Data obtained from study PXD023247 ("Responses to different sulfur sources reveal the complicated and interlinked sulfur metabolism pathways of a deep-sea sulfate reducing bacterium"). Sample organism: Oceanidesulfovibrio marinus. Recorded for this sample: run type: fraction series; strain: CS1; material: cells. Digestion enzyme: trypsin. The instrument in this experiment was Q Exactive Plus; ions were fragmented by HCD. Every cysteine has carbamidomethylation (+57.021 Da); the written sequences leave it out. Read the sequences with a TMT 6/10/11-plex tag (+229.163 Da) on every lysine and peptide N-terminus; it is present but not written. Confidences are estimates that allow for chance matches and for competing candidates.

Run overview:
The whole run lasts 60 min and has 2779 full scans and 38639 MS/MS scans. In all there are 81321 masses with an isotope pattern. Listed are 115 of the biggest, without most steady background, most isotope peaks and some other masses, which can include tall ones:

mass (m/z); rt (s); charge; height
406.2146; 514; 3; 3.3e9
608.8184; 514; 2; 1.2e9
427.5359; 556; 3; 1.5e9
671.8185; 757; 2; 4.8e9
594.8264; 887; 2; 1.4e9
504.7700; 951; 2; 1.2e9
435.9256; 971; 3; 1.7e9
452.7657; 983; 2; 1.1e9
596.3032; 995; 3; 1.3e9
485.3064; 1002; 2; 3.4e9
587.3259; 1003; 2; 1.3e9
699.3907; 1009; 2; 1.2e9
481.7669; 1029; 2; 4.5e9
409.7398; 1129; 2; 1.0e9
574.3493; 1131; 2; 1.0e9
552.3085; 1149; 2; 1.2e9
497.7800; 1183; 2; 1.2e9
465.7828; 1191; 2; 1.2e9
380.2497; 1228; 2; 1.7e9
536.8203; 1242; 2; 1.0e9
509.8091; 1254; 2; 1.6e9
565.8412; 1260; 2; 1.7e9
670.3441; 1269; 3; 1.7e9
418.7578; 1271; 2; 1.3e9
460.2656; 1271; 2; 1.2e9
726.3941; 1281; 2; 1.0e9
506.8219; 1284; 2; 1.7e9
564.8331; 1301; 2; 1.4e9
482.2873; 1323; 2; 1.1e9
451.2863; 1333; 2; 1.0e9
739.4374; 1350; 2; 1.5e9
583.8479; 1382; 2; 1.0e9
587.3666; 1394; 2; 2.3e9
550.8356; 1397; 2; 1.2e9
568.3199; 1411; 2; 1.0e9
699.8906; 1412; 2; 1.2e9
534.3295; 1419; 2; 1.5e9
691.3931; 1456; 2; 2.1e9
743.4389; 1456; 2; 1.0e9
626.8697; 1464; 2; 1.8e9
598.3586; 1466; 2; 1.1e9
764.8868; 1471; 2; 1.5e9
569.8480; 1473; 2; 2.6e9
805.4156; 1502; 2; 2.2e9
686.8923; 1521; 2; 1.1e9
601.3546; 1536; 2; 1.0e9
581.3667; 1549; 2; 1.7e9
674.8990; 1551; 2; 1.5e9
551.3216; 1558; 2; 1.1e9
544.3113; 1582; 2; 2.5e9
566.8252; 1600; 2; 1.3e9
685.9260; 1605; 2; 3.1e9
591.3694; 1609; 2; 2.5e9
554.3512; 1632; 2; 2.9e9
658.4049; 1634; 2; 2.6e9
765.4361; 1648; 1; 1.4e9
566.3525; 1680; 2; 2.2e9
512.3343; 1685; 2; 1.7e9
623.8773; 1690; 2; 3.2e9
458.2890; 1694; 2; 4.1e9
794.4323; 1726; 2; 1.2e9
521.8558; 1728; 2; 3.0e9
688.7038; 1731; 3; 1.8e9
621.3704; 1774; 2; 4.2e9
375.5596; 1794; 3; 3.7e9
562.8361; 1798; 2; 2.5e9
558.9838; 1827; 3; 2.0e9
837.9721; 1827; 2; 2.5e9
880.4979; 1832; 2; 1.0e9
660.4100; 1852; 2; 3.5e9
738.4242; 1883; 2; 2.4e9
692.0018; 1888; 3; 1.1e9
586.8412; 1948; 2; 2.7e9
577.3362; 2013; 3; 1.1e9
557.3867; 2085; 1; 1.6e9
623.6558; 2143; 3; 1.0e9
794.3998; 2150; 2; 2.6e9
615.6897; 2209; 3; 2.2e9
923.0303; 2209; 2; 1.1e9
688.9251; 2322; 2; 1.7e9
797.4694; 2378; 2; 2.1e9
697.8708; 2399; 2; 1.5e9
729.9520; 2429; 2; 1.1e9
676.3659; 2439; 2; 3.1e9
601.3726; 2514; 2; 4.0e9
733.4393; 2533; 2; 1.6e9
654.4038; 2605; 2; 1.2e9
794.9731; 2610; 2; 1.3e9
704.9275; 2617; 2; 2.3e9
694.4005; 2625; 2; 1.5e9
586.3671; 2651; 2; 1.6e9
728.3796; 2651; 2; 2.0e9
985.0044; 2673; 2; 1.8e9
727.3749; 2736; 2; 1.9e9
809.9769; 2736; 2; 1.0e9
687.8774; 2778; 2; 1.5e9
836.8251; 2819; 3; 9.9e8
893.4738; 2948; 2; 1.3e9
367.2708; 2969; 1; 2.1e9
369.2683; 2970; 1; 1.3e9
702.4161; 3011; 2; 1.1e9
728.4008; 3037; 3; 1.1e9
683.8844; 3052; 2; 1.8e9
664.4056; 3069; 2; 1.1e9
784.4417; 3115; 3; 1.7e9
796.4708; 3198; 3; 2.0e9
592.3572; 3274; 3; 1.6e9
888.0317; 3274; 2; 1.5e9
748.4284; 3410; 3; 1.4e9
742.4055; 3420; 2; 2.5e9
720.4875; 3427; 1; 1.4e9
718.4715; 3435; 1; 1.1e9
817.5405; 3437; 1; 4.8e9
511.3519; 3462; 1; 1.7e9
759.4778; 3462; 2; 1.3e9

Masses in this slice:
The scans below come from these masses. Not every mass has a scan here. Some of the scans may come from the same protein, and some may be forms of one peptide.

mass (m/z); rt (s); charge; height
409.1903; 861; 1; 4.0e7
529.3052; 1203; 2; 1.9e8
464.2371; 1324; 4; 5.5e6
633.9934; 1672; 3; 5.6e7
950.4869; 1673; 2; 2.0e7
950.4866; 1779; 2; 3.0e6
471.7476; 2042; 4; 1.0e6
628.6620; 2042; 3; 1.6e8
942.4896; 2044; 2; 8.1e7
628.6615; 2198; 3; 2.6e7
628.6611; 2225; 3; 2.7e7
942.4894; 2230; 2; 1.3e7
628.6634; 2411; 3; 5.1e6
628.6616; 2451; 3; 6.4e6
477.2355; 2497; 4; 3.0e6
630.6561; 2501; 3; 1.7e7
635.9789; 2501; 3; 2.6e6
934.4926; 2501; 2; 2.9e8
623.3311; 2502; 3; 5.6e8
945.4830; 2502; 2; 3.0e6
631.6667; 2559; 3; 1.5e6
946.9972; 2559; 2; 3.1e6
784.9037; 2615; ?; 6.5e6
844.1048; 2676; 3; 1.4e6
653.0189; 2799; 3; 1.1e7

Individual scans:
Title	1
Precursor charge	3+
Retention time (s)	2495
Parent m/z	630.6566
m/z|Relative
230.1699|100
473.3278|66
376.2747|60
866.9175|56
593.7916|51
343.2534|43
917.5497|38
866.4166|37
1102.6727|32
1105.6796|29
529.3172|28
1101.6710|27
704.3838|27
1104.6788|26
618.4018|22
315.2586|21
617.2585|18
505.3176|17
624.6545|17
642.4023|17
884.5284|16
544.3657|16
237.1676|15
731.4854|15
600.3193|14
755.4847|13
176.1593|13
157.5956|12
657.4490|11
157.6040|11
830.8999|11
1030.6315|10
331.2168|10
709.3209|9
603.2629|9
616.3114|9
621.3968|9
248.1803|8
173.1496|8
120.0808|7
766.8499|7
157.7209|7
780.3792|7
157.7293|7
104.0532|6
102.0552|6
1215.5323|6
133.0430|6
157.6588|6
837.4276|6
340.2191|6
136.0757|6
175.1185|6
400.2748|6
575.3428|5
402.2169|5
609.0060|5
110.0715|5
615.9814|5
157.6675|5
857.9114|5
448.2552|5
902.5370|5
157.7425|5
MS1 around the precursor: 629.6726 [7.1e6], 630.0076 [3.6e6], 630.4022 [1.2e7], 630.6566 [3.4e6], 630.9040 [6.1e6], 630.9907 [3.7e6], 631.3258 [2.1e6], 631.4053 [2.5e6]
Ranked matches:
  TMLEMCSEIAPK and a sodium ion in place of a proton (+21.982 Da), position not fixed by the fragments, 0.90
Source protein: cytochrome-c3 hydrogenase (DQK91_07030, A0A6P1ZIM3)
Fragment matches: immonium E = 102.0552 | immonium M = 104.0532 | immonium C(cam) = 133.0430 | intact tag = 230.1699 | y_2++ = 237.1676 | b_1+ = 331.2168 | y_1+ = 376.2747 | y_6++ = 448.2552 | y_2+ = 473.3278 | y_3+ = 544.3657 | b_3+ = 575.3428 | y_8++ = 593.7916 | precursor-H2O+++ = 624.6545 | y_4+ = 657.4490 | b_4+ = 704.3838 | y_11++ = 780.3792

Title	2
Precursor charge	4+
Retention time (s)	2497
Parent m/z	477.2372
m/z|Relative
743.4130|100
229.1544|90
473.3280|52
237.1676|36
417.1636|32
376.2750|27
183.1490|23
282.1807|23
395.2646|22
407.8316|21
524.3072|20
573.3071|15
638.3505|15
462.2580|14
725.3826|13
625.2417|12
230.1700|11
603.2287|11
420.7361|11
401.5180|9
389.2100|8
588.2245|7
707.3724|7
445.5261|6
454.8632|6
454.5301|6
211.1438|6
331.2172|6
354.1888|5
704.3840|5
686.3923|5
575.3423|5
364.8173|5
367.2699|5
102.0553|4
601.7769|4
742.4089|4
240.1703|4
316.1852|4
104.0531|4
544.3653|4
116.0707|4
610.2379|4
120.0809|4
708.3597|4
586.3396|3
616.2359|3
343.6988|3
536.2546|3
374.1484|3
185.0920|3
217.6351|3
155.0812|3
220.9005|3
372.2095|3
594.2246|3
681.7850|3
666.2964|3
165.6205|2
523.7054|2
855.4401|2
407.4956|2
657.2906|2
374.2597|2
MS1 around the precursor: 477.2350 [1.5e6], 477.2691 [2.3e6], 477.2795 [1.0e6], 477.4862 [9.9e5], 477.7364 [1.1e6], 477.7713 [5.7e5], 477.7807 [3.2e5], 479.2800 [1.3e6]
Relative to scan 1, the neutral mass is about 15.97 Da heavier. Shared peaks include that scan's b_1+, b_3+, b_4+, y_1+, y_2+, y_2++ and y_3+. Moved by the same mass, divided by the ion's charge: scan 1's y_8++ to 601.7769.
Ranked matches:
  TMLEMCSEIAPK, carrying a calcium ion in place of two protons (+37.947 Da) at an undetermined site, 0.90
Source protein: cytochrome-c3 hydrogenase (DQK91_07030, A0A6P1ZIM3)
Fragment matches: immonium E = 102.0553 | immonium M = 104.0531 | intact tag = 230.1700 | y_2++ = 237.1676 | int. IAP = 282.1807 | b_1+ = 331.2172 | y_1+ = 376.2750 | b_2+ = 462.2580 | y_2+ = 473.3280 | y_7++ = 536.2546 | y_3+ = 544.3653 | b_3+ = 575.3423 | y_8++ = 601.7769 | y_9-H2O++ = 657.2906 | y_9++ = 666.2964 | b_4+ = 704.3840

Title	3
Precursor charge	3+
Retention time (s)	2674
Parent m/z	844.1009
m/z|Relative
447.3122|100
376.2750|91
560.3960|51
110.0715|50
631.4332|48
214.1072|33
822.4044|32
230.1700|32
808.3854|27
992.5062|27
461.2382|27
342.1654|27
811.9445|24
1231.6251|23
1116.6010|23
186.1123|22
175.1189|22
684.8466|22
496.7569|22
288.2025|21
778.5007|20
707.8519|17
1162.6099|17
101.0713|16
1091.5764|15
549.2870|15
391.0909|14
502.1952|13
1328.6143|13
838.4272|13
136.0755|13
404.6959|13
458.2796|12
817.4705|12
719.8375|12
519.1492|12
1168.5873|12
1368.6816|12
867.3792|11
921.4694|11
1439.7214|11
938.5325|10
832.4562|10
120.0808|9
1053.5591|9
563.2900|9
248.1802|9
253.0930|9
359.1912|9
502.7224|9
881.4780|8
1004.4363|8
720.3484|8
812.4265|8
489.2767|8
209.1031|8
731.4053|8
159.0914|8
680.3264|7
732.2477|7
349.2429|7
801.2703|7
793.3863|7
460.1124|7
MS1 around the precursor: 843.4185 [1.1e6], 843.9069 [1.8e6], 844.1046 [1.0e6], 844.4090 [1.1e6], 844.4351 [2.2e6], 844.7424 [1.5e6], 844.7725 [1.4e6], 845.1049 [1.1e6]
Ranked matches:
  FGDMQLAVAHN[Deamidated]GNLTNTVELR, 0.99
Source protein: Amidophosphoribosyltransferase (purF, A0A6P1ZEC1)
Fragment matches: immonium Q = 101.0713 | immonium H = 110.0715 | immonium F = 120.0808 | y_1+ = 175.1189 | intact tag = 230.1700 | y_2+ = 288.2025 | a_1+ = 349.2429 | b_3+ = 549.2870 | b_4+ = 680.3264 | y_12++ = 684.8466 | b_11++ = 707.8519 | y_6+ = 731.4053 | b_13++ = 793.3863 | b_5+ = 808.3854 | y_7+ = 832.4562 | precursor-NH3+++ = 838.4272 | b_6+ = 921.4694 | b_7+ = 992.5062 | b_8+ = 1091.5764 | y_10+ = 1116.6010 | b_9+ = 1162.6099 | y_11+ = 1231.6251 | y_12+ = 1368.6816 | y_13+ = 1439.7214

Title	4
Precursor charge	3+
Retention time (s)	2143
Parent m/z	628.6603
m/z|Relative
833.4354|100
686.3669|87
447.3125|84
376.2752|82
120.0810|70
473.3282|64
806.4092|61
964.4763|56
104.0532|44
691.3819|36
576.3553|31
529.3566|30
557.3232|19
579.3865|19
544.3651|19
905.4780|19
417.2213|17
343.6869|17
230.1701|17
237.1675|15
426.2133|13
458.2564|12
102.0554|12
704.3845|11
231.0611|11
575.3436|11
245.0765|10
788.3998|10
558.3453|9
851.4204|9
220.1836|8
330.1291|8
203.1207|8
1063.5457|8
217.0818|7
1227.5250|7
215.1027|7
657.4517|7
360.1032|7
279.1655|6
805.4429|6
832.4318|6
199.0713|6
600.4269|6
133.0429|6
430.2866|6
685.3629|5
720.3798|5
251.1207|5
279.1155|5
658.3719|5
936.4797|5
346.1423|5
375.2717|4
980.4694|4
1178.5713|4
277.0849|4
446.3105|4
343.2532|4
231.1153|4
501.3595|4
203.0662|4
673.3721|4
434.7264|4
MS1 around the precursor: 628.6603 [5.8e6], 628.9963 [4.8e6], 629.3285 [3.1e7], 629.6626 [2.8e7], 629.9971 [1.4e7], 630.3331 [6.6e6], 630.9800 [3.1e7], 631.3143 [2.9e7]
Relative to scan 1, the neutral mass is about 5.99 Da lighter. Recurring here: that scan's b_3+, b_4+, y_1+, y_2+, y_2++, y_3+ and y_4+.
Ranked matches:
  TMLEM[Oxidation]CSEIAPK, 0.95
Source protein: cytochrome-c3 hydrogenase (DQK91_07030, A0A6P1ZIM3)
Fragment matches: immonium E = 102.0554 | immonium M = 104.0532 | immonium C(cam) = 133.0429 | intact tag = 230.1701 | y_2++ = 237.1675 | y_1+ = 376.2752 | y_2+ = 473.3282 | y_3+ = 544.3651 | b_3+ = 575.3436 | y_4+ = 657.4517 | b_4+ = 704.3845 | b_5+ = 851.4204 | b_8+ = 1227.5250

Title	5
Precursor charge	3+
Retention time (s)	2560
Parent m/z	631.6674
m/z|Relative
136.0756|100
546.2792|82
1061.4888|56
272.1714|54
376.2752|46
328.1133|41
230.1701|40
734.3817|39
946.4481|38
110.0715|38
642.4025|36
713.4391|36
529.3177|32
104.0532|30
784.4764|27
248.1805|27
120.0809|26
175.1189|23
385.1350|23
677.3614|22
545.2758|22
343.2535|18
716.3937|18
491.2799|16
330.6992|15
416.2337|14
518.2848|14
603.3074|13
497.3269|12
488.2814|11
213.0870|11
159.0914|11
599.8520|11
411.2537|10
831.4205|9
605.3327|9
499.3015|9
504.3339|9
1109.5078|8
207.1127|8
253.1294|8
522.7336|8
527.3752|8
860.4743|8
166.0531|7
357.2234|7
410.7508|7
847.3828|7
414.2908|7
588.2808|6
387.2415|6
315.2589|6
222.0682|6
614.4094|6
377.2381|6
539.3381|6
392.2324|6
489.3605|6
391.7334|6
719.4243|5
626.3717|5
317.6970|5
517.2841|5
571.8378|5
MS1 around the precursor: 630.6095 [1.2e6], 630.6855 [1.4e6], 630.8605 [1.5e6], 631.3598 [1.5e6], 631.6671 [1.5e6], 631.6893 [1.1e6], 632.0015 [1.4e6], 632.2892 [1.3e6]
Ranked matches:
  GELIAAYN[Deamidated]DIDEIAR, 0.90
Source protein: Amidophosphoribosyltransferase (purF, A0A6P1ZEC1)
Fragment matches: immonium Y = 136.0756 | y_1+ = 175.1189 | intact tag = 230.1701 | b_2+ = 416.2337 | y_4+ = 488.2814 | b_3+ = 529.3177 | y_5+ = 603.3074 | a_4+ = 614.4094 | b_4+ = 642.4025 | b_5+ = 713.4391 | y_6+ = 716.3937 | b_6+ = 784.4764 | y_7+ = 831.4205 | y_8+ = 946.4481 | y_9+ = 1109.5078

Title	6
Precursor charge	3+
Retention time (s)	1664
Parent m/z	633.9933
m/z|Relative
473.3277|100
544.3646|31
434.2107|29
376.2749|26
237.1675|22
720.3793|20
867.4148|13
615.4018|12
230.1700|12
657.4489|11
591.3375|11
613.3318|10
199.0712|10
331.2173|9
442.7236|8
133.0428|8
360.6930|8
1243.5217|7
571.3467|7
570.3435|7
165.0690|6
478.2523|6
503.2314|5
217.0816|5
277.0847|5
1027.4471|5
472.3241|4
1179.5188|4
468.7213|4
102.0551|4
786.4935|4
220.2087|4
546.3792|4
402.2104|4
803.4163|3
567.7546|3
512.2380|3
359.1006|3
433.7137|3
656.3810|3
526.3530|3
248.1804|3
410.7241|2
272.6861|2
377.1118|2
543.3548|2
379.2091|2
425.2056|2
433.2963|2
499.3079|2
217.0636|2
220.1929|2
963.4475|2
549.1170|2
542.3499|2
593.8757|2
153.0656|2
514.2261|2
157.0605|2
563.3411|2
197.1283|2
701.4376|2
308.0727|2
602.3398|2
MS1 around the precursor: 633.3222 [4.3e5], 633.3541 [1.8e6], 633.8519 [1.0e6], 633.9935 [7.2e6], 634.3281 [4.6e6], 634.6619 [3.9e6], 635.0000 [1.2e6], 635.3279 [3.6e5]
Relative to scan 4, this peptide measures about 16.00 Da heavier. Shared peaks include that scan's y_1+, y_2+, y_2++, y_3+ and y_4+. Moved by the same mass: that scan's b_3+ to 591.3375, b_4+ to 720.3793, b_5+ to 867.4148, b_8+ to 1243.5217.
Ranked matches:
  TM[Oxidation]LEM[Oxidation]CSEIAPK, 0.99
Source protein: cytochrome-c3 hydrogenase (DQK91_07030, A0A6P1ZIM3)
Fragment matches: immonium E = 102.0551 | immonium C(cam) = 133.0428 | int. SE-H2O = 199.0712 | int. SE = 217.0816 | intact tag = 230.1700 | y_2++ = 237.1675 | y_3++ = 272.6861 | int. EM[Oxidation] = 277.0847 | int. M[Oxidation]C = 308.0727 | b_1+ = 331.2173 | int. CSE-H2O = 359.1006 | y_1+ = 376.2749 | int. CSE = 377.1118 | y_2+ = 473.3277 | b_2+ = 478.2523 | y_3-H2O+ = 526.3530 | y_3+ = 544.3646 | a_3+ = 563.3411 | b_3+ = 591.3375 | b_4-CH4SO+ = 656.3810 | y_4+ = 657.4489 | b_4+ = 720.3793 | y_5+ = 786.4935 | b_5-CH4SO+ = 803.4163 | b_5+ = 867.4148 | b_6-CH4SO+ = 963.4475 | b_6+ = 1027.4471 | b_8-CH4SO+ = 1179.5188 | b_8+ = 1243.5217

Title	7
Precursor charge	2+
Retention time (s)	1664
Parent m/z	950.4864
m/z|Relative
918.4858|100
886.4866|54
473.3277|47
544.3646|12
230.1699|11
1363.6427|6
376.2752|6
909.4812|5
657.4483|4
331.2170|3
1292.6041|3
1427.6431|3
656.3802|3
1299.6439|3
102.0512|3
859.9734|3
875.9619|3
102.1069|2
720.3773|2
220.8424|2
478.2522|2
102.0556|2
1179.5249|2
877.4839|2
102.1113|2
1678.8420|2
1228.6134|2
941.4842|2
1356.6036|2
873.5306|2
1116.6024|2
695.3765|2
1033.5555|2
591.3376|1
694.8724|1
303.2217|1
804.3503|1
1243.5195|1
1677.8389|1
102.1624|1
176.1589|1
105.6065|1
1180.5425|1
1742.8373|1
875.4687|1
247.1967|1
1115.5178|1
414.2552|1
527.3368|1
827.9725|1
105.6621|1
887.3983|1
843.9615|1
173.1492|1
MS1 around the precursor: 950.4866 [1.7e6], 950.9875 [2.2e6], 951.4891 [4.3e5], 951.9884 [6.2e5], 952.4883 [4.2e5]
Same neutral mass as scan 6, in a different charge state and at about the same time. Recurring here: scan 6's b_2+, b_3+, b_4+, b_8+, y_1+, y_2+, y_3+ and y_4+.
Ranked matches:
  TM[Oxidation]LEM[Oxidation]CSEIAPK, 0.99
Source protein: cytochrome-c3 hydrogenase (DQK91_07030, A0A6P1ZIM3)
Fragment matches: immonium E = 102.0556 | intact tag = 230.1699 | a_1+ = 303.2217 | b_1+ = 331.2170 | y_1+ = 376.2752 | b_2-CH4SO+ = 414.2552 | y_2+ = 473.3277 | b_2+ = 478.2522 | y_3-NH3+ = 527.3368 | y_3+ = 544.3646 | b_3+ = 591.3376 | b_4-CH4SO+ = 656.3802 | y_4+ = 657.4483 | b_4+ = 720.3773 | y_6+ = 873.5306 | precursor-CH4SO++ = 918.4858 | precursor-H2O++ = 941.4842 | y_7+ = 1033.5555 | b_8-CH4SO+ = 1179.5249 | b_8+ = 1243.5195 | y_9-NH3+ = 1292.6041 | b_9+ = 1356.6036 | b_10-CH4SO+ = 1363.6427 | b_10+ = 1427.6431

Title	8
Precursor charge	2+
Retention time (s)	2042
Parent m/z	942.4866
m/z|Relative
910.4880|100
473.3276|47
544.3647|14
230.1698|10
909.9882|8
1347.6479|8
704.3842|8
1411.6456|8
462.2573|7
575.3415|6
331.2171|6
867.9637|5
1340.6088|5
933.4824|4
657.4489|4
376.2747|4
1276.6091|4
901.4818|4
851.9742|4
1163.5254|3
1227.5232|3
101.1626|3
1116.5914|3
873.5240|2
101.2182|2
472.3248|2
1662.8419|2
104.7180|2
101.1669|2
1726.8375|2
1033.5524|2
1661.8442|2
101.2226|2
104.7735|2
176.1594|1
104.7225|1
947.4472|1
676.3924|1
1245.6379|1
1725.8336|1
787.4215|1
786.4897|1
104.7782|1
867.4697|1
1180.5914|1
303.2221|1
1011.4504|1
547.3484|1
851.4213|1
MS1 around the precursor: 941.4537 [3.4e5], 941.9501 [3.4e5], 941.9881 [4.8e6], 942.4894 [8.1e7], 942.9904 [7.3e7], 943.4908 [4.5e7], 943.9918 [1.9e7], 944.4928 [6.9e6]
Same neutral mass as scan 4, at another charge, but 2 min earlier. Shared peaks include scan 4's b_3+, b_4+, b_5+, b_8+, y_1+, y_2+, y_3+ and y_4+.
Ranked matches:
  TMLEM[Oxidation]CSEIAPK, 0.99
Source protein: cytochrome-c3 hydrogenase (DQK91_07030, A0A6P1ZIM3)
Fragment matches: intact tag = 230.1698 | a_1+ = 303.2221 | b_1+ = 331.2171 | y_1+ = 376.2747 | b_2+ = 462.2573 | y_2+ = 473.3276 | y_3+ = 544.3647 | a_3+ = 547.3484 | b_3+ = 575.3415 | y_4+ = 657.4489 | a_4+ = 676.3924 | b_4+ = 704.3842 | y_5+ = 786.4897 | b_5-CH4SO+ = 787.4215 | b_5+ = 851.4213 | y_6+ = 873.5240 | precursor-CH4SO++ = 910.4880 | precursor-H2O++ = 933.4824 | b_6-CH4SO+ = 947.4472 | b_6+ = 1011.4504 | y_7+ = 1033.5524 | y_8-CH4SO+ = 1116.5914 | b_8-CH4SO+ = 1163.5254 | y_8+ = 1180.5914 | b_8+ = 1227.5232 | y_9-CH4SO+ = 1245.6379 | b_9-CH4SO+ = 1276.6091 | b_9+ = 1340.6088 | b_10-CH4SO+ = 1347.6479 | b_10+ = 1411.6456

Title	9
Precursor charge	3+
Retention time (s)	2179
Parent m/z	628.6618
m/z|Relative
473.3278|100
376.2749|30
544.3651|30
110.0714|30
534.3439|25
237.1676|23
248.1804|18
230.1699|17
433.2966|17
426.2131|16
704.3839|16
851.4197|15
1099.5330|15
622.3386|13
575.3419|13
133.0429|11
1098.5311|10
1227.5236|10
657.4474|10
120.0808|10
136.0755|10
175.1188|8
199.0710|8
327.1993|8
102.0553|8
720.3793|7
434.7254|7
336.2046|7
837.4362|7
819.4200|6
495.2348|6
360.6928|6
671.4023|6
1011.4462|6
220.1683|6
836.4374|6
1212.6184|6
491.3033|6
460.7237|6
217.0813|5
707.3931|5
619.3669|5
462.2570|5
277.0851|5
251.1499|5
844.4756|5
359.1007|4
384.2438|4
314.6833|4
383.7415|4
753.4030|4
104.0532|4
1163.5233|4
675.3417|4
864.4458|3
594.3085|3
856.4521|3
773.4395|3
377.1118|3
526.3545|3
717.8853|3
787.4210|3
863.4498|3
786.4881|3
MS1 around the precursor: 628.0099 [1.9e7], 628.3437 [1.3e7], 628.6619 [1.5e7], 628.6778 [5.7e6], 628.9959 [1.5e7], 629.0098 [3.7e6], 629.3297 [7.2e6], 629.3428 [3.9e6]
Same precursor as scan 4. The peaks in common include scan 4's b_4+, b_5+, b_8+, y_1+, y_2+, y_2++, y_3+ and y_4+.
Ranked matches:
  TMLEM[Oxidation]CSEIAPK, 0.99
Source protein: cytochrome-c3 hydrogenase (DQK91_07030, A0A6P1ZIM3)
Fragment matches: immonium E = 102.0553 | immonium M = 104.0532 | immonium C(cam) = 133.0429 | int. SE-H2O = 199.0710 | int. SE = 217.0813 | intact tag = 230.1699 | y_2++ = 237.1676 | int. EM[Oxidation] = 277.0851 | int. CSE-H2O = 359.1007 | y_1+ = 376.2749 | int. CSE = 377.1118 | b_2+ = 462.2570 | y_2+ = 473.3278 | y_3-H2O+ = 526.3545 | y_3+ = 544.3651 | b_3+ = 575.3419 | y_4+ = 657.4474 | b_4+ = 704.3839 | y_5+ = 786.4881 | b_5-CH4SO+ = 787.4210 | b_5+ = 851.4197 | b_6+ = 1011.4462 | b_8-CH4SO+ = 1163.5233 | b_8+ = 1227.5236
Probably mixed in: YSNLEFDLHTGK [z=3] - y_2+ = 433.2966 | y_3+ = 534.3439 | b_3+ = 594.3085 | y_4+ = 671.4023 | b_4+ = 707.3931 | b_5+ = 836.4374 | b_7+ = 1098.5311

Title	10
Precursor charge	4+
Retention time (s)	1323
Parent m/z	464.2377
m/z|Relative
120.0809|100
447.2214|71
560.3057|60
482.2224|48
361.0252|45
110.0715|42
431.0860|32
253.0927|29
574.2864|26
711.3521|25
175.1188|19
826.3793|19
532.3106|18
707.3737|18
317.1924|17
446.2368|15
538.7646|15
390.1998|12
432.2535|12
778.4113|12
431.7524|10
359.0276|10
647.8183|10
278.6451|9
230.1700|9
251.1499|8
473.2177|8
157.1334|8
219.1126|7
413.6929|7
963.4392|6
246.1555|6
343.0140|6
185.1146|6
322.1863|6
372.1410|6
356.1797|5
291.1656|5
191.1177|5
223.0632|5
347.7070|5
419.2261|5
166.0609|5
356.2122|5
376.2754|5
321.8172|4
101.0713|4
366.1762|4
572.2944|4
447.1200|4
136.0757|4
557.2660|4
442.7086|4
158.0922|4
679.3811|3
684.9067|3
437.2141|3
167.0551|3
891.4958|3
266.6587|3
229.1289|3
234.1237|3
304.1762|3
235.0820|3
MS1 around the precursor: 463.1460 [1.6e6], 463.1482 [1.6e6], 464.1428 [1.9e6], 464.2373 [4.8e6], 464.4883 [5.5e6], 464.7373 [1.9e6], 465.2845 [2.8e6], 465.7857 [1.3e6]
Ranked matches:
  CGLFAIHDHQEAAR, 0.99
Source protein: Amidophosphoribosyltransferase (purF, A0A6P1ZEC1)
Fragment matches: immonium Q = 101.0713 | immonium H = 110.0715 | immonium F = 120.0809 | y_1-NH3+ = 158.0922 | y_1+ = 175.1188 | int. FA-CO = 191.1177 | int. FA = 219.1126 | y_2-NH3+ = 229.1289 | intact tag = 230.1700 | y_2+ = 246.1555 | int. IH = 251.1499 | int. HD = 253.0927 | y_5-H2O++ = 278.6451 | y_3+ = 317.1924 | y_8+++ = 321.8172 | int. AIH = 322.1863 | y_6++ = 356.1797 | int. IHD = 366.1762 | b_1+ = 390.1998 | y_7++ = 413.6929 | a_2+ = 419.2261 | int. AIHD = 437.2141 | y_4+ = 446.2368 | b_2+ = 447.2214 | y_8-H2O++ = 473.2177 | y_8++ = 482.2224 | a_3+ = 532.3106 | y_9++ = 538.7646 | y_5-NH3+ = 557.2660 | b_3+ = 560.3057 | b_8++ = 572.2944 | y_11++ = 647.8183 | a_4+ = 679.3811 | b_4+ = 707.3737 | y_6+ = 711.3521 | b_5+ = 778.4113 | y_7+ = 826.3793 | b_6+ = 891.4958 | y_8+ = 963.4392

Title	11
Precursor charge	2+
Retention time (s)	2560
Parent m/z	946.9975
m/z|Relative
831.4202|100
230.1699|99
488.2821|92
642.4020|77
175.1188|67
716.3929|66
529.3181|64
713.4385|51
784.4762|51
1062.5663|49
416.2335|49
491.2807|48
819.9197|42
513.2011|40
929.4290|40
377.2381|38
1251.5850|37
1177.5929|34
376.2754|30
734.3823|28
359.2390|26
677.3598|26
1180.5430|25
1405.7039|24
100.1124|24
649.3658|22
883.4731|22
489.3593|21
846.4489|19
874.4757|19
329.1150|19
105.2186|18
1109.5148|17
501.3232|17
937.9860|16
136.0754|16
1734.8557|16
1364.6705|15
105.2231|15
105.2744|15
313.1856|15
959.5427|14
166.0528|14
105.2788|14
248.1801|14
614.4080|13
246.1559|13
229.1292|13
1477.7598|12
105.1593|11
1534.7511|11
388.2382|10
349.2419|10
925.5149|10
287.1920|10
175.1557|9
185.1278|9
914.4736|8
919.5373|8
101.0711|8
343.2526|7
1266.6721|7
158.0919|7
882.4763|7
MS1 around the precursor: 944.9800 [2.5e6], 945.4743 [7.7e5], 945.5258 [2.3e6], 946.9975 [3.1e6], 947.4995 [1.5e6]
The same neutral mass as scan 5, at another charge and at about the same time. Shared peaks include that scan's b_4+, b_5+, b_6+, y_1+, y_4+, y_6+, y_7+ and y_9+.
Ranked matches:
  GELIAAYN[Deamidated]DIDEIAR, 0.99
Source protein: Amidophosphoribosyltransferase (purF, A0A6P1ZEC1)
Fragment matches: immonium Y = 136.0754 | y_1-NH3+ = 158.0919 | y_1+ = 175.1188 | int. IA = 185.1278 | y_2-NH3+ = 229.1292 | intact tag = 230.1699 | y_2+ = 246.1559 | b_1+ = 287.1920 | y_3+ = 359.2390 | a_2+ = 388.2382 | b_2+ = 416.2335 | y_4+ = 488.2821 | a_3+ = 501.3232 | b_3+ = 529.3181 | a_4+ = 614.4080 | b_4+ = 642.4020 | b_5+ = 713.4385 | y_6+ = 716.3929 | b_6+ = 784.4762 | y_7+ = 831.4202 | y_8-NH3+ = 929.4290 | precursor-H2O++ = 937.9860 | b_8+ = 1062.5663 | y_9+ = 1109.5148 | b_9+ = 1177.5929 | y_10+ = 1180.5430 | y_11+ = 1251.5850 | y_12+ = 1364.6705 | b_11+ = 1405.7039 | y_13+ = 1477.7598 | b_12+ = 1534.7511

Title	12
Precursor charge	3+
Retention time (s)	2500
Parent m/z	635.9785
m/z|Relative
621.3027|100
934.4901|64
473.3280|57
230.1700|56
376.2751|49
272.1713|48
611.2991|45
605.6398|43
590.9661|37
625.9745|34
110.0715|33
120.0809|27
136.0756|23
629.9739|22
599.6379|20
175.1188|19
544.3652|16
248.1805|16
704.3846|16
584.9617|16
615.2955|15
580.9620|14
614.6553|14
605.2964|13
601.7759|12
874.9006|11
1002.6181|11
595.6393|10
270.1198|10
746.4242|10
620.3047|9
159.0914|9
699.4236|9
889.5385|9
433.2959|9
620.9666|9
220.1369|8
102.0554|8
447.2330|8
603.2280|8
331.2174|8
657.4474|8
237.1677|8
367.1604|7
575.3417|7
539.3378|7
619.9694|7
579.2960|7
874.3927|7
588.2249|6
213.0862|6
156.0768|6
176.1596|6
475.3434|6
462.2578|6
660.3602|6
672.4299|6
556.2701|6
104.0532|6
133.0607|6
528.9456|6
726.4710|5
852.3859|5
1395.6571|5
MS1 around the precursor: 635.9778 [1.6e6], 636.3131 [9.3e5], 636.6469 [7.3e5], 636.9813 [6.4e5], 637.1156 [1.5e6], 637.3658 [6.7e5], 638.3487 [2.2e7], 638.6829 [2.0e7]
Same neutral mass as scan 2, at another charge and at about the same time. Recurring here: scan 2's b_2+, b_3+, b_4+, y_1+, y_2+, y_2++, y_3+ and y_8++.
Ranked matches:
  TMLEMCSEIAPK and a calcium ion in place of two protons (+37.947 Da), position not fixed by the fragments, 0.90
Source protein: cytochrome-c3 hydrogenase (DQK91_07030, A0A6P1ZIM3)
Fragment matches: immonium E = 102.0554 | immonium M = 104.0532 | intact tag = 230.1700 | y_2++ = 237.1677 | b_1+ = 331.2174 | y_1+ = 376.2751 | y_6-H2O++ = 447.2330 | b_2+ = 462.2578 | y_2+ = 473.3280 | y_3+ = 544.3652 | b_3+ = 575.3417 | y_8++ = 601.7759 | precursor-H2O+++ = 629.9739 | y_4+ = 657.4474 | b_4+ = 704.3846

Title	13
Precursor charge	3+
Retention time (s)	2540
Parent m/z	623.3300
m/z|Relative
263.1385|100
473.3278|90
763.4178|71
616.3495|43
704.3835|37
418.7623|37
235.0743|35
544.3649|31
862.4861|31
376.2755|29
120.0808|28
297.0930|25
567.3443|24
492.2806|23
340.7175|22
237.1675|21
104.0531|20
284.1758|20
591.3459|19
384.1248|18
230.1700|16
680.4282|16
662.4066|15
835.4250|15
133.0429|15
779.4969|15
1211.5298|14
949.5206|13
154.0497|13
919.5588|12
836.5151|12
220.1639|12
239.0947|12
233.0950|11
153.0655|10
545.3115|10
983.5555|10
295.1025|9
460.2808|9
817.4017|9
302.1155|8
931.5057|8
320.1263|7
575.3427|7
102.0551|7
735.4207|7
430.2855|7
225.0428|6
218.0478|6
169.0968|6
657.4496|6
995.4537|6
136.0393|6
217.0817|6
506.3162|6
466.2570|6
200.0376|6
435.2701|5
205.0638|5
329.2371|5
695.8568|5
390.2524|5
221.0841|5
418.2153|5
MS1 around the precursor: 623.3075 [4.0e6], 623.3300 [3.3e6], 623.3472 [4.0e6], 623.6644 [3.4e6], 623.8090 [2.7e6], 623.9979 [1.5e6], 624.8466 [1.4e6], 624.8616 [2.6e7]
Against scan 8, the neutral mass is about 15.99 Da lighter. Shared peaks include scan 8's b_3+, b_4+, y_1+, y_2+, y_3+ and y_4+. Shifted by that mass: that scan's b_5+ to 835.4250, b_6+ to 995.4537, b_8+ to 1211.5298.
Ranked matches:
  TMLEMCSEIAPK, 0.99
Source protein: cytochrome-c3 hydrogenase (DQK91_07030, A0A6P1ZIM3)
Fragment matches: immonium E = 102.0551 | immonium M = 104.0531 | immonium C(cam) = 133.0429 | intact tag = 230.1700 | y_2++ = 237.1675 | y_1+ = 376.2755 | y_2+ = 473.3278 | y_3+ = 544.3649 | b_3+ = 575.3427 | y_4+ = 657.4496 | b_4+ = 704.3835 | b_5+ = 835.4250 | b_6+ = 995.4537 | b_8+ = 1211.5298

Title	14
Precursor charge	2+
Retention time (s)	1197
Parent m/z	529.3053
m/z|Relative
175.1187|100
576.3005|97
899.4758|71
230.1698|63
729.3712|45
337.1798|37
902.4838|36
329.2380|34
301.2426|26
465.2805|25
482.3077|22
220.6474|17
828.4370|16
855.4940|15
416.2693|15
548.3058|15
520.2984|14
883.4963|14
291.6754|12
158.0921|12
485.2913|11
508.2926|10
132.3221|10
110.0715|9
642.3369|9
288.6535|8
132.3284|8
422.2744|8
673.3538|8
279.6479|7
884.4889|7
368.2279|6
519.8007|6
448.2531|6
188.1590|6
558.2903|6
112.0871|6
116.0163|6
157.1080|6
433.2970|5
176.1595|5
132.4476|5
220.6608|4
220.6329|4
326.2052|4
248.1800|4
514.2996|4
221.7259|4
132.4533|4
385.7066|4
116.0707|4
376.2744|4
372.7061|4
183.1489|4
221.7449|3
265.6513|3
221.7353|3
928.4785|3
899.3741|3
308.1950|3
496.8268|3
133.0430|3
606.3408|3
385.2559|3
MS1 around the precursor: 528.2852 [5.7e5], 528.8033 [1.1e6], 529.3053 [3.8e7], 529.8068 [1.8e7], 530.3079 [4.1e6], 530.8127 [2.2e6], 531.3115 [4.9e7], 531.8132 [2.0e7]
Ranked matches:
  VSCPPIR, 0.98
Source protein: Amidophosphoribosyltransferase (purF, A0A6P1ZEC1)
Fragment matches: immonium R-NH3 = 112.0871 | immonium C(cam) = 133.0430 | y_1-H2O+ = 157.1080 | y_1-NH3+ = 158.0921 | y_1+ = 175.1187 | intact tag = 230.1698 | a_1+ = 301.2426 | int. PPI = 308.1950 | b_1+ = 329.2380 | y_3-NH3+ = 368.2279 | y_3+ = 385.2559 | b_2+ = 416.2693 | y_4-NH3+ = 465.2805 | y_4+ = 482.3077 | precursor-H2O++ = 520.2984 | a_3+ = 548.3058 | b_3-H2O+ = 558.2903 | b_3+ = 576.3005 | y_5+ = 642.3369 | b_4+ = 673.3538 | y_6+ = 729.3712 | a_6+ = 855.4940 | b_6+ = 883.4963

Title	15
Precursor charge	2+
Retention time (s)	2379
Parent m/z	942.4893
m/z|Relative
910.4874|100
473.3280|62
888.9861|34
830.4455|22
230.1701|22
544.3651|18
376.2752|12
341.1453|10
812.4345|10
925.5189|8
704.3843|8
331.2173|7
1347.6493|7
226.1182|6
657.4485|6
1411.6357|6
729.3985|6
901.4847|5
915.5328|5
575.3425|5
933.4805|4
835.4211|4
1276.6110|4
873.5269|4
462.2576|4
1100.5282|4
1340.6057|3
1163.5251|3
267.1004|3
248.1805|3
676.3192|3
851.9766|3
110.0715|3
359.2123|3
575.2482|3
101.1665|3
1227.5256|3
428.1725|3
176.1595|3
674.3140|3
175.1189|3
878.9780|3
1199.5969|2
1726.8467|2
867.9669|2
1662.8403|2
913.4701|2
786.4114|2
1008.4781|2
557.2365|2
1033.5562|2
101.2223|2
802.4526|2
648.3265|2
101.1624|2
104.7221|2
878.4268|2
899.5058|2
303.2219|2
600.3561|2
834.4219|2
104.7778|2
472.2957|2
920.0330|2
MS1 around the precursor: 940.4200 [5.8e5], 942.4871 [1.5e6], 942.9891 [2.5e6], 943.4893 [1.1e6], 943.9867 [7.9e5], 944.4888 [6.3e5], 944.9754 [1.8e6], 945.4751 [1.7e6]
Same neutral mass as scan 9, at another charge, but 3 min later. Recurring here: that scan's b_2+, b_3+, b_4+, b_8+, y_1+, y_2+, y_3+ and y_4+.
Ranked matches:
  TMLEM[Oxidation]CSEIAPK, 0.99
Source protein: cytochrome-c3 hydrogenase (DQK91_07030, A0A6P1ZIM3)
Fragment matches: intact tag = 230.1701 | a_1+ = 303.2219 | b_1+ = 331.2173 | y_1+ = 376.2752 | b_2+ = 462.2576 | y_2+ = 473.3280 | y_3+ = 544.3651 | b_3+ = 575.3425 | y_4+ = 657.4485 | b_4+ = 704.3843 | y_6+ = 873.5269 | precursor-CH4SO++ = 910.4874 | precursor-H2O++ = 933.4805 | y_7+ = 1033.5562 | b_8-CH4SO+ = 1163.5251 | b_8+ = 1227.5256 | b_9-CH4SO+ = 1276.6110 | b_9+ = 1340.6057 | b_10-CH4SO+ = 1347.6493 | b_10+ = 1411.6357

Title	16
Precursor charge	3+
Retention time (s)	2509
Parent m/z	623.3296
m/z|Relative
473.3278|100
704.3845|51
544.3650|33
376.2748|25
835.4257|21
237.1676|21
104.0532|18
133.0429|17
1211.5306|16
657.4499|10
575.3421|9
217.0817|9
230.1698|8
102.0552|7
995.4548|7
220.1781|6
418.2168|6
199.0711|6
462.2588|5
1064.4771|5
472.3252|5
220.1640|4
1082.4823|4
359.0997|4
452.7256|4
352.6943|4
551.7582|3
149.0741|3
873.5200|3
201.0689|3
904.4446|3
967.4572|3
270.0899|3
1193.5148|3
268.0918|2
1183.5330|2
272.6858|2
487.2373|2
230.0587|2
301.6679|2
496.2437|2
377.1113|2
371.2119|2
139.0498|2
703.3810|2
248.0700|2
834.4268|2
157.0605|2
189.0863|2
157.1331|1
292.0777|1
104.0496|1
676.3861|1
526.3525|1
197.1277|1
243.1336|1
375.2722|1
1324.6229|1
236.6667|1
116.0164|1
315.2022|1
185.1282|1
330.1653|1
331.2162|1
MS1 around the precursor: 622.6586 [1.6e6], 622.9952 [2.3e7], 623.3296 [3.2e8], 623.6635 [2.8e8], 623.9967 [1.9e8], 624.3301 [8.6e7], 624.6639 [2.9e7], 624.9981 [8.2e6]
Same precursor as scan 13. Recurring here: scan 13's b_5+, b_6+, b_8+, y_1+, y_2+, y_2++, y_3+ and y_4+.
Ranked matches:
  TMLEMCSEIAPK, 0.99
Source protein: cytochrome-c3 hydrogenase (DQK91_07030, A0A6P1ZIM3)
Fragment matches: immonium E = 102.0552 | immonium M = 104.0532 | immonium C(cam) = 133.0429 | int. IA-CO = 157.1331 | int. IA = 185.1282 | int. SE-CO = 189.0863 | int. SE-H2O = 199.0711 | int. SE = 217.0817 | int. CS-H2O = 230.0587 | intact tag = 230.1698 | y_2++ = 237.1676 | int. LE = 243.1336 | int. CS = 248.0700 | y_3++ = 272.6858 | int. MC = 292.0777 | int. SEI = 330.1653 | b_1+ = 331.2162 | int. CSE-H2O = 359.0997 | y_1+ = 376.2748 | int. CSE = 377.1113 | b_2+ = 462.2588 | y_2+ = 473.3278 | y_3-H2O+ = 526.3525 | y_3+ = 544.3650 | b_3+ = 575.3421 | y_4+ = 657.4499 | a_4+ = 676.3861 | b_4+ = 704.3845 | b_5+ = 835.4257 | y_6+ = 873.5200 | a_6+ = 967.4572 | b_6+ = 995.4548 | b_7-H2O+ = 1064.4771 | b_7+ = 1082.4823 | a_8+ = 1183.5330 | b_8-H2O+ = 1193.5148 | b_8+ = 1211.5306 | b_9+ = 1324.6229

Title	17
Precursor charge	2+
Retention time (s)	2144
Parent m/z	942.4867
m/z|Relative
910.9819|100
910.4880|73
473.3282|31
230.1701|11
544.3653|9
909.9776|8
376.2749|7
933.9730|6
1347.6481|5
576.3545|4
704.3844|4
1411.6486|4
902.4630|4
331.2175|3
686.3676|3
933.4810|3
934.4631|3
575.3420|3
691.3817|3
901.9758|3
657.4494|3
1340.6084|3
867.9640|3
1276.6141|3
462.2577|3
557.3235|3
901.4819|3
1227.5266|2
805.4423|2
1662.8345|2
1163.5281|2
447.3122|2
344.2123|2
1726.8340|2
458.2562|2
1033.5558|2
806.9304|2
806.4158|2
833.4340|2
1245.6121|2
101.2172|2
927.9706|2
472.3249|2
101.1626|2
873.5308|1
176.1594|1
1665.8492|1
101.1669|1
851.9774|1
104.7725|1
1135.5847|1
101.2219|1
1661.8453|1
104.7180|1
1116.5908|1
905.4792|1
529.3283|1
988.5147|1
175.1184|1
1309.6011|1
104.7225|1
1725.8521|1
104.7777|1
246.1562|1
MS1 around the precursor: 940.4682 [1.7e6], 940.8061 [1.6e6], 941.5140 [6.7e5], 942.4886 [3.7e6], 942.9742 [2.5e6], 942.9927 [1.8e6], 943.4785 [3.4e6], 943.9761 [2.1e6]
The same precursor as scan 8, but 2 min later. Shared peaks include that scan's b_9+, b_10+, y_1+, y_2+, y_3+, y_4+, y_6+ and y_7+.
Ranked matches:
  TMLEM[Oxidation]CSEIAPK, 0.99
Source protein: cytochrome-c3 hydrogenase (DQK91_07030, A0A6P1ZIM3)
Fragment matches: intact tag = 230.1701 | b_1+ = 331.2175 | y_1+ = 376.2749 | b_2+ = 462.2577 | y_2+ = 473.3282 | y_3+ = 544.3653 | b_3+ = 575.3420 | y_4+ = 657.4494 | b_4-H2O+ = 686.3676 | b_4+ = 704.3844 | y_6+ = 873.5308 | precursor-CH4SO++ = 910.4880 | precursor-CH4SO++ M+1 = 910.9819 | precursor-H2O++ = 933.4810 | precursor-NH3++ = 933.9730 | y_7+ = 1033.5558 | y_8-CH4SO+ = 1116.5908 | b_8-CH4SO+ = 1163.5281 | b_8+ = 1227.5266 | b_9-CH4SO+ = 1276.6141 | b_9+ = 1340.6084 | b_10-CH4SO+ = 1347.6481 | b_10+ = 1411.6486
Probably mixed in: NNVEFM[Oxidation]VDDEAK [z=2] - y_2+ = 447.3122 | b_2+ = 458.2562 | b_3+ = 557.3235 | y_3+ = 576.3545 | y_4+ = 691.3817 | b_5+ = 833.4340 | y_6+ = 905.4792 | b_9+ = 1309.6011

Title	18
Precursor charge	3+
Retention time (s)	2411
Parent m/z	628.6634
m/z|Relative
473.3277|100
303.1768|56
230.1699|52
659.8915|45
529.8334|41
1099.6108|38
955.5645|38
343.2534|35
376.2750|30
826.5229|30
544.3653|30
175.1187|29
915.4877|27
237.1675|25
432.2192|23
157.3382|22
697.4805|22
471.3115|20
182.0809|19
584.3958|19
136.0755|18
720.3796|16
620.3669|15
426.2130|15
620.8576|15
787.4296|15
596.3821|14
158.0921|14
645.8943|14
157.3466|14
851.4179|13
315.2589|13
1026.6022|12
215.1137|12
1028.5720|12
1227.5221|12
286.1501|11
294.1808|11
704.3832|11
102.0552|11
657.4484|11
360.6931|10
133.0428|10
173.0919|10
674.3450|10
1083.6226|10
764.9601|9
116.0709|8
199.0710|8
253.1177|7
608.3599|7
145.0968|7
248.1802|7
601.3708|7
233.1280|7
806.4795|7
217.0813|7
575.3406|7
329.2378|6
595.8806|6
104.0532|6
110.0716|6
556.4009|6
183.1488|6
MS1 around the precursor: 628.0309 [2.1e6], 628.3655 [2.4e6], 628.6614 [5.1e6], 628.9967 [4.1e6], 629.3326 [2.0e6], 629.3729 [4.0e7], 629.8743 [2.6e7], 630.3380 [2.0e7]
The same neutral mass as scan 15, at another charge. A modification may sit on another residue here, which would move the fragments between the two sites. Shared peaks include that scan's b_8+, y_1+, y_2+, y_3+ and y_4+.
Ranked matches:
  TM[Oxidation]LEMCSEIAPK, 0.55
  TMLEM[Oxidation]CSEIAPK, 0.45
Source protein: cytochrome-c3 hydrogenase (DQK91_07030, A0A6P1ZIM3)
Fragment matches, taking the likeliest candidate: immonium E = 102.0552 | immonium M = 104.0532 | immonium C(cam) = 133.0428 | intact tag = 230.1699 | y_2++ = 237.1675 | y_1+ = 376.2750 | y_2+ = 473.3277 | y_3+ = 544.3653 | y_4+ = 657.4484 | b_4+ = 720.3796 | b_5+ = 851.4179 | b_8+ = 1227.5221
Probably mixed in: LQLLEEAGR [z=2] - y_1+ = 175.1187 | y_3+ = 303.1768 | y_4+ = 432.2192 | b_2+ = 471.3115 | b_3+ = 584.3958 | y_6+ = 674.3450 | b_4+ = 697.4805 | y_7+ = 787.4296 | b_5+ = 826.5229 | y_8+ = 915.4877 | b_6+ = 955.5645 | b_7+ = 1026.6022 | b_8+ = 1083.6226

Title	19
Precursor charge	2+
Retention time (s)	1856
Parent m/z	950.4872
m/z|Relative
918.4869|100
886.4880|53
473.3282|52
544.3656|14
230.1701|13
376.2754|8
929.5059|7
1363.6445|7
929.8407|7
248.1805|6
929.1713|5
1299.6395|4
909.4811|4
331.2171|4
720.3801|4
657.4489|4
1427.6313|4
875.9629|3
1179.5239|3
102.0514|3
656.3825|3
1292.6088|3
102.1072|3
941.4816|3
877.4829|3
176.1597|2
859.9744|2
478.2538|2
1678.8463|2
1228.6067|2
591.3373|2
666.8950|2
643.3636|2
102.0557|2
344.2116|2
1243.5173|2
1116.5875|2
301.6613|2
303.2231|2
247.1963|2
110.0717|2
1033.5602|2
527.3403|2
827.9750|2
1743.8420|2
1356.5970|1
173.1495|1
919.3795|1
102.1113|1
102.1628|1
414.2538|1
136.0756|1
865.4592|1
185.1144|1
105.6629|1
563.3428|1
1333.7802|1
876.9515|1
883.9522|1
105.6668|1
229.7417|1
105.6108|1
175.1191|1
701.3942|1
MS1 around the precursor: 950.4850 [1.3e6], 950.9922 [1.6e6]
Same precursor as scan 7, but 3 min later. The peaks in common include scan 7's b_8+, b_9+, b_10+, y_1+, y_2+, y_3+, y_4+ and y_7+.
Ranked matches:
  TM[Oxidation]LEM[Oxidation]CSEIAPK, 0.99
Source protein: cytochrome-c3 hydrogenase (DQK91_07030, A0A6P1ZIM3)
Fragment matches: immonium E = 102.0557 | intact tag = 230.1701 | a_1+ = 303.2231 | b_1+ = 331.2171 | y_1+ = 376.2754 | b_2-CH4SO+ = 414.2538 | y_2+ = 473.3282 | b_2+ = 478.2538 | y_3-NH3+ = 527.3403 | y_3+ = 544.3656 | a_3+ = 563.3428 | b_3+ = 591.3373 | b_4-CH4SO+ = 656.3825 | y_4+ = 657.4489 | b_4+ = 720.3801 | precursor-CH4SO++ = 918.4869 | precursor-H2O++ = 941.4816 | y_7+ = 1033.5602 | y_8-CH4SO+ = 1116.5875 | b_8-CH4SO+ = 1179.5239 | b_8+ = 1243.5173 | y_9-NH3+ = 1292.6088 | b_9+ = 1356.5970 | b_10-CH4SO+ = 1363.6445 | b_10+ = 1427.6313

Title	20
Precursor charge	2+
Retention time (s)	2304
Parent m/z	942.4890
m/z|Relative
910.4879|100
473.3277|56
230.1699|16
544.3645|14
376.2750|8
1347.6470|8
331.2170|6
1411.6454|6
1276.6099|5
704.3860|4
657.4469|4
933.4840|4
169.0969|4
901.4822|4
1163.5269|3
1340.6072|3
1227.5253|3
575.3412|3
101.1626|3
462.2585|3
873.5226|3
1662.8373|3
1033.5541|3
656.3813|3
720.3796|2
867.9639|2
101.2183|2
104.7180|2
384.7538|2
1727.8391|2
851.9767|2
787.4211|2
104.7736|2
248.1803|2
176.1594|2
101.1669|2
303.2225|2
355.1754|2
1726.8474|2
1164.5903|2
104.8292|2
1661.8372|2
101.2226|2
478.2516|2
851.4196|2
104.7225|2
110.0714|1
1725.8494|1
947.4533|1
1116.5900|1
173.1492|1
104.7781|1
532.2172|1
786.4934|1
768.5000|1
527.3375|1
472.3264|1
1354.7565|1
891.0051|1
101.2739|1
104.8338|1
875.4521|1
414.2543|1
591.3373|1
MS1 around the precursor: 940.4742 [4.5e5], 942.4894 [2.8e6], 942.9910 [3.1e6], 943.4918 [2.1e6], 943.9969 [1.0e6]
Same neutral mass as scan 9, in a different charge state, but 2 min later. A modification may sit on another residue here, which would move the fragments between the two sites. Shared peaks include scan 9's b_5+, b_8+, y_1+, y_2+, y_3+, y_4+ and y_5+.
Ranked matches:
  TM[Oxidation]LEMCSEIAPK, 0.85
  TMLEM[Oxidation]CSEIAPK, 0.15
Source protein: cytochrome-c3 hydrogenase (DQK91_07030, A0A6P1ZIM3)
Fragment matches, taking the likeliest candidate: intact tag = 230.1699 | a_1+ = 303.2225 | b_1+ = 331.2170 | y_1+ = 376.2750 | b_2-CH4SO+ = 414.2543 | y_2+ = 473.3277 | b_2+ = 478.2516 | y_3-NH3+ = 527.3375 | y_3+ = 544.3645 | b_3+ = 591.3373 | b_4-CH4SO+ = 656.3813 | y_4+ = 657.4469 | b_4+ = 720.3796 | y_5+ = 786.4934 | b_5-CH4SO+ = 787.4211 | b_5+ = 851.4196 | y_6+ = 873.5226 | precursor-CH4SO++ = 910.4879 | precursor-H2O++ = 933.4840 | b_6-CH4SO+ = 947.4533 | y_7+ = 1033.5541 | b_8-CH4SO+ = 1163.5269 | y_8+ = 1164.5903 | b_8+ = 1227.5253 | y_9-NH3+ = 1276.6099 | b_9+ = 1340.6072 | b_10-CH4SO+ = 1347.6470 | b_10+ = 1411.6454

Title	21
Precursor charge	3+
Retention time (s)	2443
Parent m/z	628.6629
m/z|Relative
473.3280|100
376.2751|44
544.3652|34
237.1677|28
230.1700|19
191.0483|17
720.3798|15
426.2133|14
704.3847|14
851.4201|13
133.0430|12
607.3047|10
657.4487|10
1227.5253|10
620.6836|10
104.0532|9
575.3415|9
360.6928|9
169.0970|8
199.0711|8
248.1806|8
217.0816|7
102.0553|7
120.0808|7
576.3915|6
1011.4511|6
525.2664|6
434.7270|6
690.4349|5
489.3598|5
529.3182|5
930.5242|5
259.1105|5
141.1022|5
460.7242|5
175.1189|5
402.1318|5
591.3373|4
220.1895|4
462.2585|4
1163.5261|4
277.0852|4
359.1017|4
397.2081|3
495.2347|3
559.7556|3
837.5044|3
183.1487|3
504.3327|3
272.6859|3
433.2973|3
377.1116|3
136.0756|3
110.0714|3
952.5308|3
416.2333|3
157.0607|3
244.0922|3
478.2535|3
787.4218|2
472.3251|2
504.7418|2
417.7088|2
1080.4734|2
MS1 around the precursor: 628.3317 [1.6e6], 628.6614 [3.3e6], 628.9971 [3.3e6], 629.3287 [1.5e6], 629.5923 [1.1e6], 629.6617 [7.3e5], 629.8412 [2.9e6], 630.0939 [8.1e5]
The same neutral mass as scan 15, in a different charge state. A modification may sit on another residue here, which would move the fragments between the two sites. Recurring here: scan 15's b_8+, y_1+, y_2+, y_3+ and y_4+.
Ranked matches:
  TM[Oxidation]LEMCSEIAPK, 0.85
  TMLEM[Oxidation]CSEIAPK, 0.10
Source protein: cytochrome-c3 hydrogenase (DQK91_07030, A0A6P1ZIM3)
Fragment matches, taking the likeliest candidate: immonium E = 102.0553 | immonium M = 104.0532 | immonium C(cam) = 133.0430 | int. AP-CO = 141.1022 | int. AP = 169.0970 | int. SE-H2O = 199.0711 | int. SE = 217.0816 | intact tag = 230.1700 | y_2++ = 237.1677 | y_3++ = 272.6859 | int. CSE-H2O = 359.1017 | y_1+ = 376.2751 | int. CSE = 377.1116 | y_2+ = 473.3280 | b_2+ = 478.2535 | y_3+ = 544.3652 | b_3+ = 591.3373 | y_4+ = 657.4487 | b_4+ = 720.3798 | b_5-CH4SO+ = 787.4218 | b_5+ = 851.4201 | b_6+ = 1011.4511 | b_7-H2O+ = 1080.4734 | b_8-CH4SO+ = 1163.5261 | b_8+ = 1227.5253

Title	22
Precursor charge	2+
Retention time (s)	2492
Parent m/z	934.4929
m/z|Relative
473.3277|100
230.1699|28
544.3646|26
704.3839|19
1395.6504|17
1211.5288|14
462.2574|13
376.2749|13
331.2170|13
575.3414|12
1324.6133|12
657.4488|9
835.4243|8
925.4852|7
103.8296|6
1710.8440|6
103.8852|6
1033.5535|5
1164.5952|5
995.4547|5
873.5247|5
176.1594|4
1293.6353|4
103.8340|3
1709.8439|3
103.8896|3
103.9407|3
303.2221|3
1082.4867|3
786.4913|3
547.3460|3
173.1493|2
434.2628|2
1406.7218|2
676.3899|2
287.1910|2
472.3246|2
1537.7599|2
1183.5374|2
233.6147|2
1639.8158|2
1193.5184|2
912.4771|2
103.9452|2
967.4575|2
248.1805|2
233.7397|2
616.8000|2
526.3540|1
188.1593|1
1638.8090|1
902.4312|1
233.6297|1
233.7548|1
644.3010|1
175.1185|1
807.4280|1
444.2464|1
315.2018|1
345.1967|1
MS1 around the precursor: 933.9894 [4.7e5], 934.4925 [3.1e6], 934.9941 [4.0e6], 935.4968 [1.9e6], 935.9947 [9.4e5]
Same neutral mass as scan 13, in a different charge state. The peaks in common include that scan's b_4+, b_5+, b_6+, b_8+, y_1+, y_2+, y_3+ and y_4+.
Ranked matches:
  TMLEMCSEIAPK, 0.99
Source protein: cytochrome-c3 hydrogenase (DQK91_07030, A0A6P1ZIM3)
Fragment matches: intact tag = 230.1699 | a_1+ = 303.2221 | b_1+ = 331.2170 | y_1+ = 376.2749 | a_2+ = 434.2628 | b_2-H2O+ = 444.2464 | b_2+ = 462.2574 | y_2+ = 473.3277 | y_3-H2O+ = 526.3540 | y_3+ = 544.3646 | a_3+ = 547.3460 | b_3+ = 575.3414 | y_4+ = 657.4488 | a_4+ = 676.3899 | b_4+ = 704.3839 | y_5+ = 786.4913 | a_5+ = 807.4280 | b_5+ = 835.4243 | y_6+ = 873.5247 | precursor-H2O++ = 925.4852 | a_6+ = 967.4575 | b_6+ = 995.4547 | y_7+ = 1033.5535 | b_7+ = 1082.4867 | y_8+ = 1164.5952 | a_8+ = 1183.5374 | b_8-H2O+ = 1193.5184 | b_8+ = 1211.5288 | y_9+ = 1293.6353 | b_9+ = 1324.6133 | b_10+ = 1395.6504 | y_10+ = 1406.7218 | y_11+ = 1537.7599

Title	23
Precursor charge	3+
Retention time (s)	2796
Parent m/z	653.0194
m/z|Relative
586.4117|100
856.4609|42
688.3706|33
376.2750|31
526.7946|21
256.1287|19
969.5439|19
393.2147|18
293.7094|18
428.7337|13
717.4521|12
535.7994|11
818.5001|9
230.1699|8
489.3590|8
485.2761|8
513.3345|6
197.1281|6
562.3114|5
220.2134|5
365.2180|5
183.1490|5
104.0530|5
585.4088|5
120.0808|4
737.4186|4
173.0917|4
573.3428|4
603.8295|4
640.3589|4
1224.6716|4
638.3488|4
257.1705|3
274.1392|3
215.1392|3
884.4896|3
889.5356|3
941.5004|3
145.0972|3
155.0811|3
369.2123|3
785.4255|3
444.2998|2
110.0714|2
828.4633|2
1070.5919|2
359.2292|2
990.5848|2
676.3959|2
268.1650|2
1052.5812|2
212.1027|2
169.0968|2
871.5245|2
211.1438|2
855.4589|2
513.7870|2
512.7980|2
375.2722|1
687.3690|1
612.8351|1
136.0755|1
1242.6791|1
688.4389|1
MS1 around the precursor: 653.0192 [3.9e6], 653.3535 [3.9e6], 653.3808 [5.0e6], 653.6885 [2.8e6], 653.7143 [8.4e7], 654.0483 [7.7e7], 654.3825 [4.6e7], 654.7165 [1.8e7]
Ranked matches:
  FFNVFGPNEYHK, 0.90
Source protein: ADP-L-glycero-D-manno-heptose-6-epimerase (rfaD, A0ABX6NHY5)
Fragment matches: immonium H = 110.0714 | immonium F = 120.0808 | immonium Y = 136.0755 | intact tag = 230.1699 | y_2++ = 257.1705 | y_1+ = 376.2750 | y_2+ = 513.3345 | b_3+ = 638.3488 | y_3+ = 676.3959 | b_4+ = 737.4186 | b_5+ = 884.4896 | b_6+ = 941.5004

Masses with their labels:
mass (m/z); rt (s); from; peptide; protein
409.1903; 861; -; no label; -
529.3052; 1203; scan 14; VSCPPIR; purF
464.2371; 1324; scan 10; CGLFAIHDHQEAAR; purF
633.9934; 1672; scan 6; TM[Oxidation]LEM[Oxidation]CSEIAPK; cytochrome-c3 hydrogenase (A0A6P1ZIM3)
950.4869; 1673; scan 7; TM[Oxidation]LEM[Oxidation]CSEIAPK; cytochrome-c3 hydrogenase (A0A6P1ZIM3)
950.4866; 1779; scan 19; TM[Oxidation]LEM[Oxidation]CSEIAPK; cytochrome-c3 hydrogenase (A0A6P1ZIM3)
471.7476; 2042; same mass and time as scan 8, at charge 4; TMLEM[Oxidation]CSEIAPK; cytochrome-c3 hydrogenase (A0A6P1ZIM3)
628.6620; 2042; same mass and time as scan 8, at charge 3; TMLEM[Oxidation]CSEIAPK; cytochrome-c3 hydrogenase (A0A6P1ZIM3)
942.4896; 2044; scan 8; TMLEM[Oxidation]CSEIAPK; cytochrome-c3 hydrogenase (A0A6P1ZIM3)
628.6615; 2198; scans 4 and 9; TMLEM[Oxidation]CSEIAPK; cytochrome-c3 hydrogenase (A0A6P1ZIM3)
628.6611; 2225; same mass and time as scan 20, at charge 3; TM[Oxidation]LEMCSEIAPK (site uncertain); cytochrome-c3 hydrogenase (A0A6P1ZIM3)
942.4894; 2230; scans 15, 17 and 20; TMLEM[Oxidation]CSEIAPK; cytochrome-c3 hydrogenase (A0A6P1ZIM3)
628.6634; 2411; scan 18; TM[Oxidation]LEMCSEIAPK (site uncertain); cytochrome-c3 hydrogenase (A0A6P1ZIM3)
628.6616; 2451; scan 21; TM[Oxidation]LEMCSEIAPK (site uncertain); cytochrome-c3 hydrogenase (A0A6P1ZIM3)
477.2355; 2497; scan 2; TMLEMCSEIAPK + a calcium ion in place of two protons (+37.947 Da) (site open); cytochrome-c3 hydrogenase (A0A6P1ZIM3)
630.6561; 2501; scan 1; TMLEMCSEIAPK with a sodium ion in place of a proton (+21.982 Da); the site is not settled; cytochrome-c3 hydrogenase (A0A6P1ZIM3)
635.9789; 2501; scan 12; TMLEMCSEIAPK, carrying a calcium ion in place of two protons (+37.947 Da) at an undetermined site; cytochrome-c3 hydrogenase (A0A6P1ZIM3)
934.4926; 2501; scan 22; TMLEMCSEIAPK; cytochrome-c3 hydrogenase (A0A6P1ZIM3)
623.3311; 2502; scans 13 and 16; TMLEMCSEIAPK; cytochrome-c3 hydrogenase (A0A6P1ZIM3)
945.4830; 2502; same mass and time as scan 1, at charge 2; TMLEMCSEIAPK and a sodium ion in place of a proton (+21.982 Da), position not fixed by the fragments; cytochrome-c3 hydrogenase (A0A6P1ZIM3)
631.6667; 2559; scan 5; GELIAAYN[Deamidated]DIDEIAR; purF
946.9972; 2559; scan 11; GELIAAYN[Deamidated]DIDEIAR; purF
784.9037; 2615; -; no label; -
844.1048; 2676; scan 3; FGDMQLAVAHN[Deamidated]GNLTNTVELR; purF
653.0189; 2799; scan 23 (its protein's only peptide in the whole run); FFNVFGPNEYHK; rfaD (rests on one peptide)

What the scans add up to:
- Scans 3, 5, 10, 11 and 14: 4 peptides of Amidophosphoribosyltransferase (purF, A0A6P1ZEC1). These scans cover residues 6-19, 97-117, 379-385 and 398-412 of its 467 residues.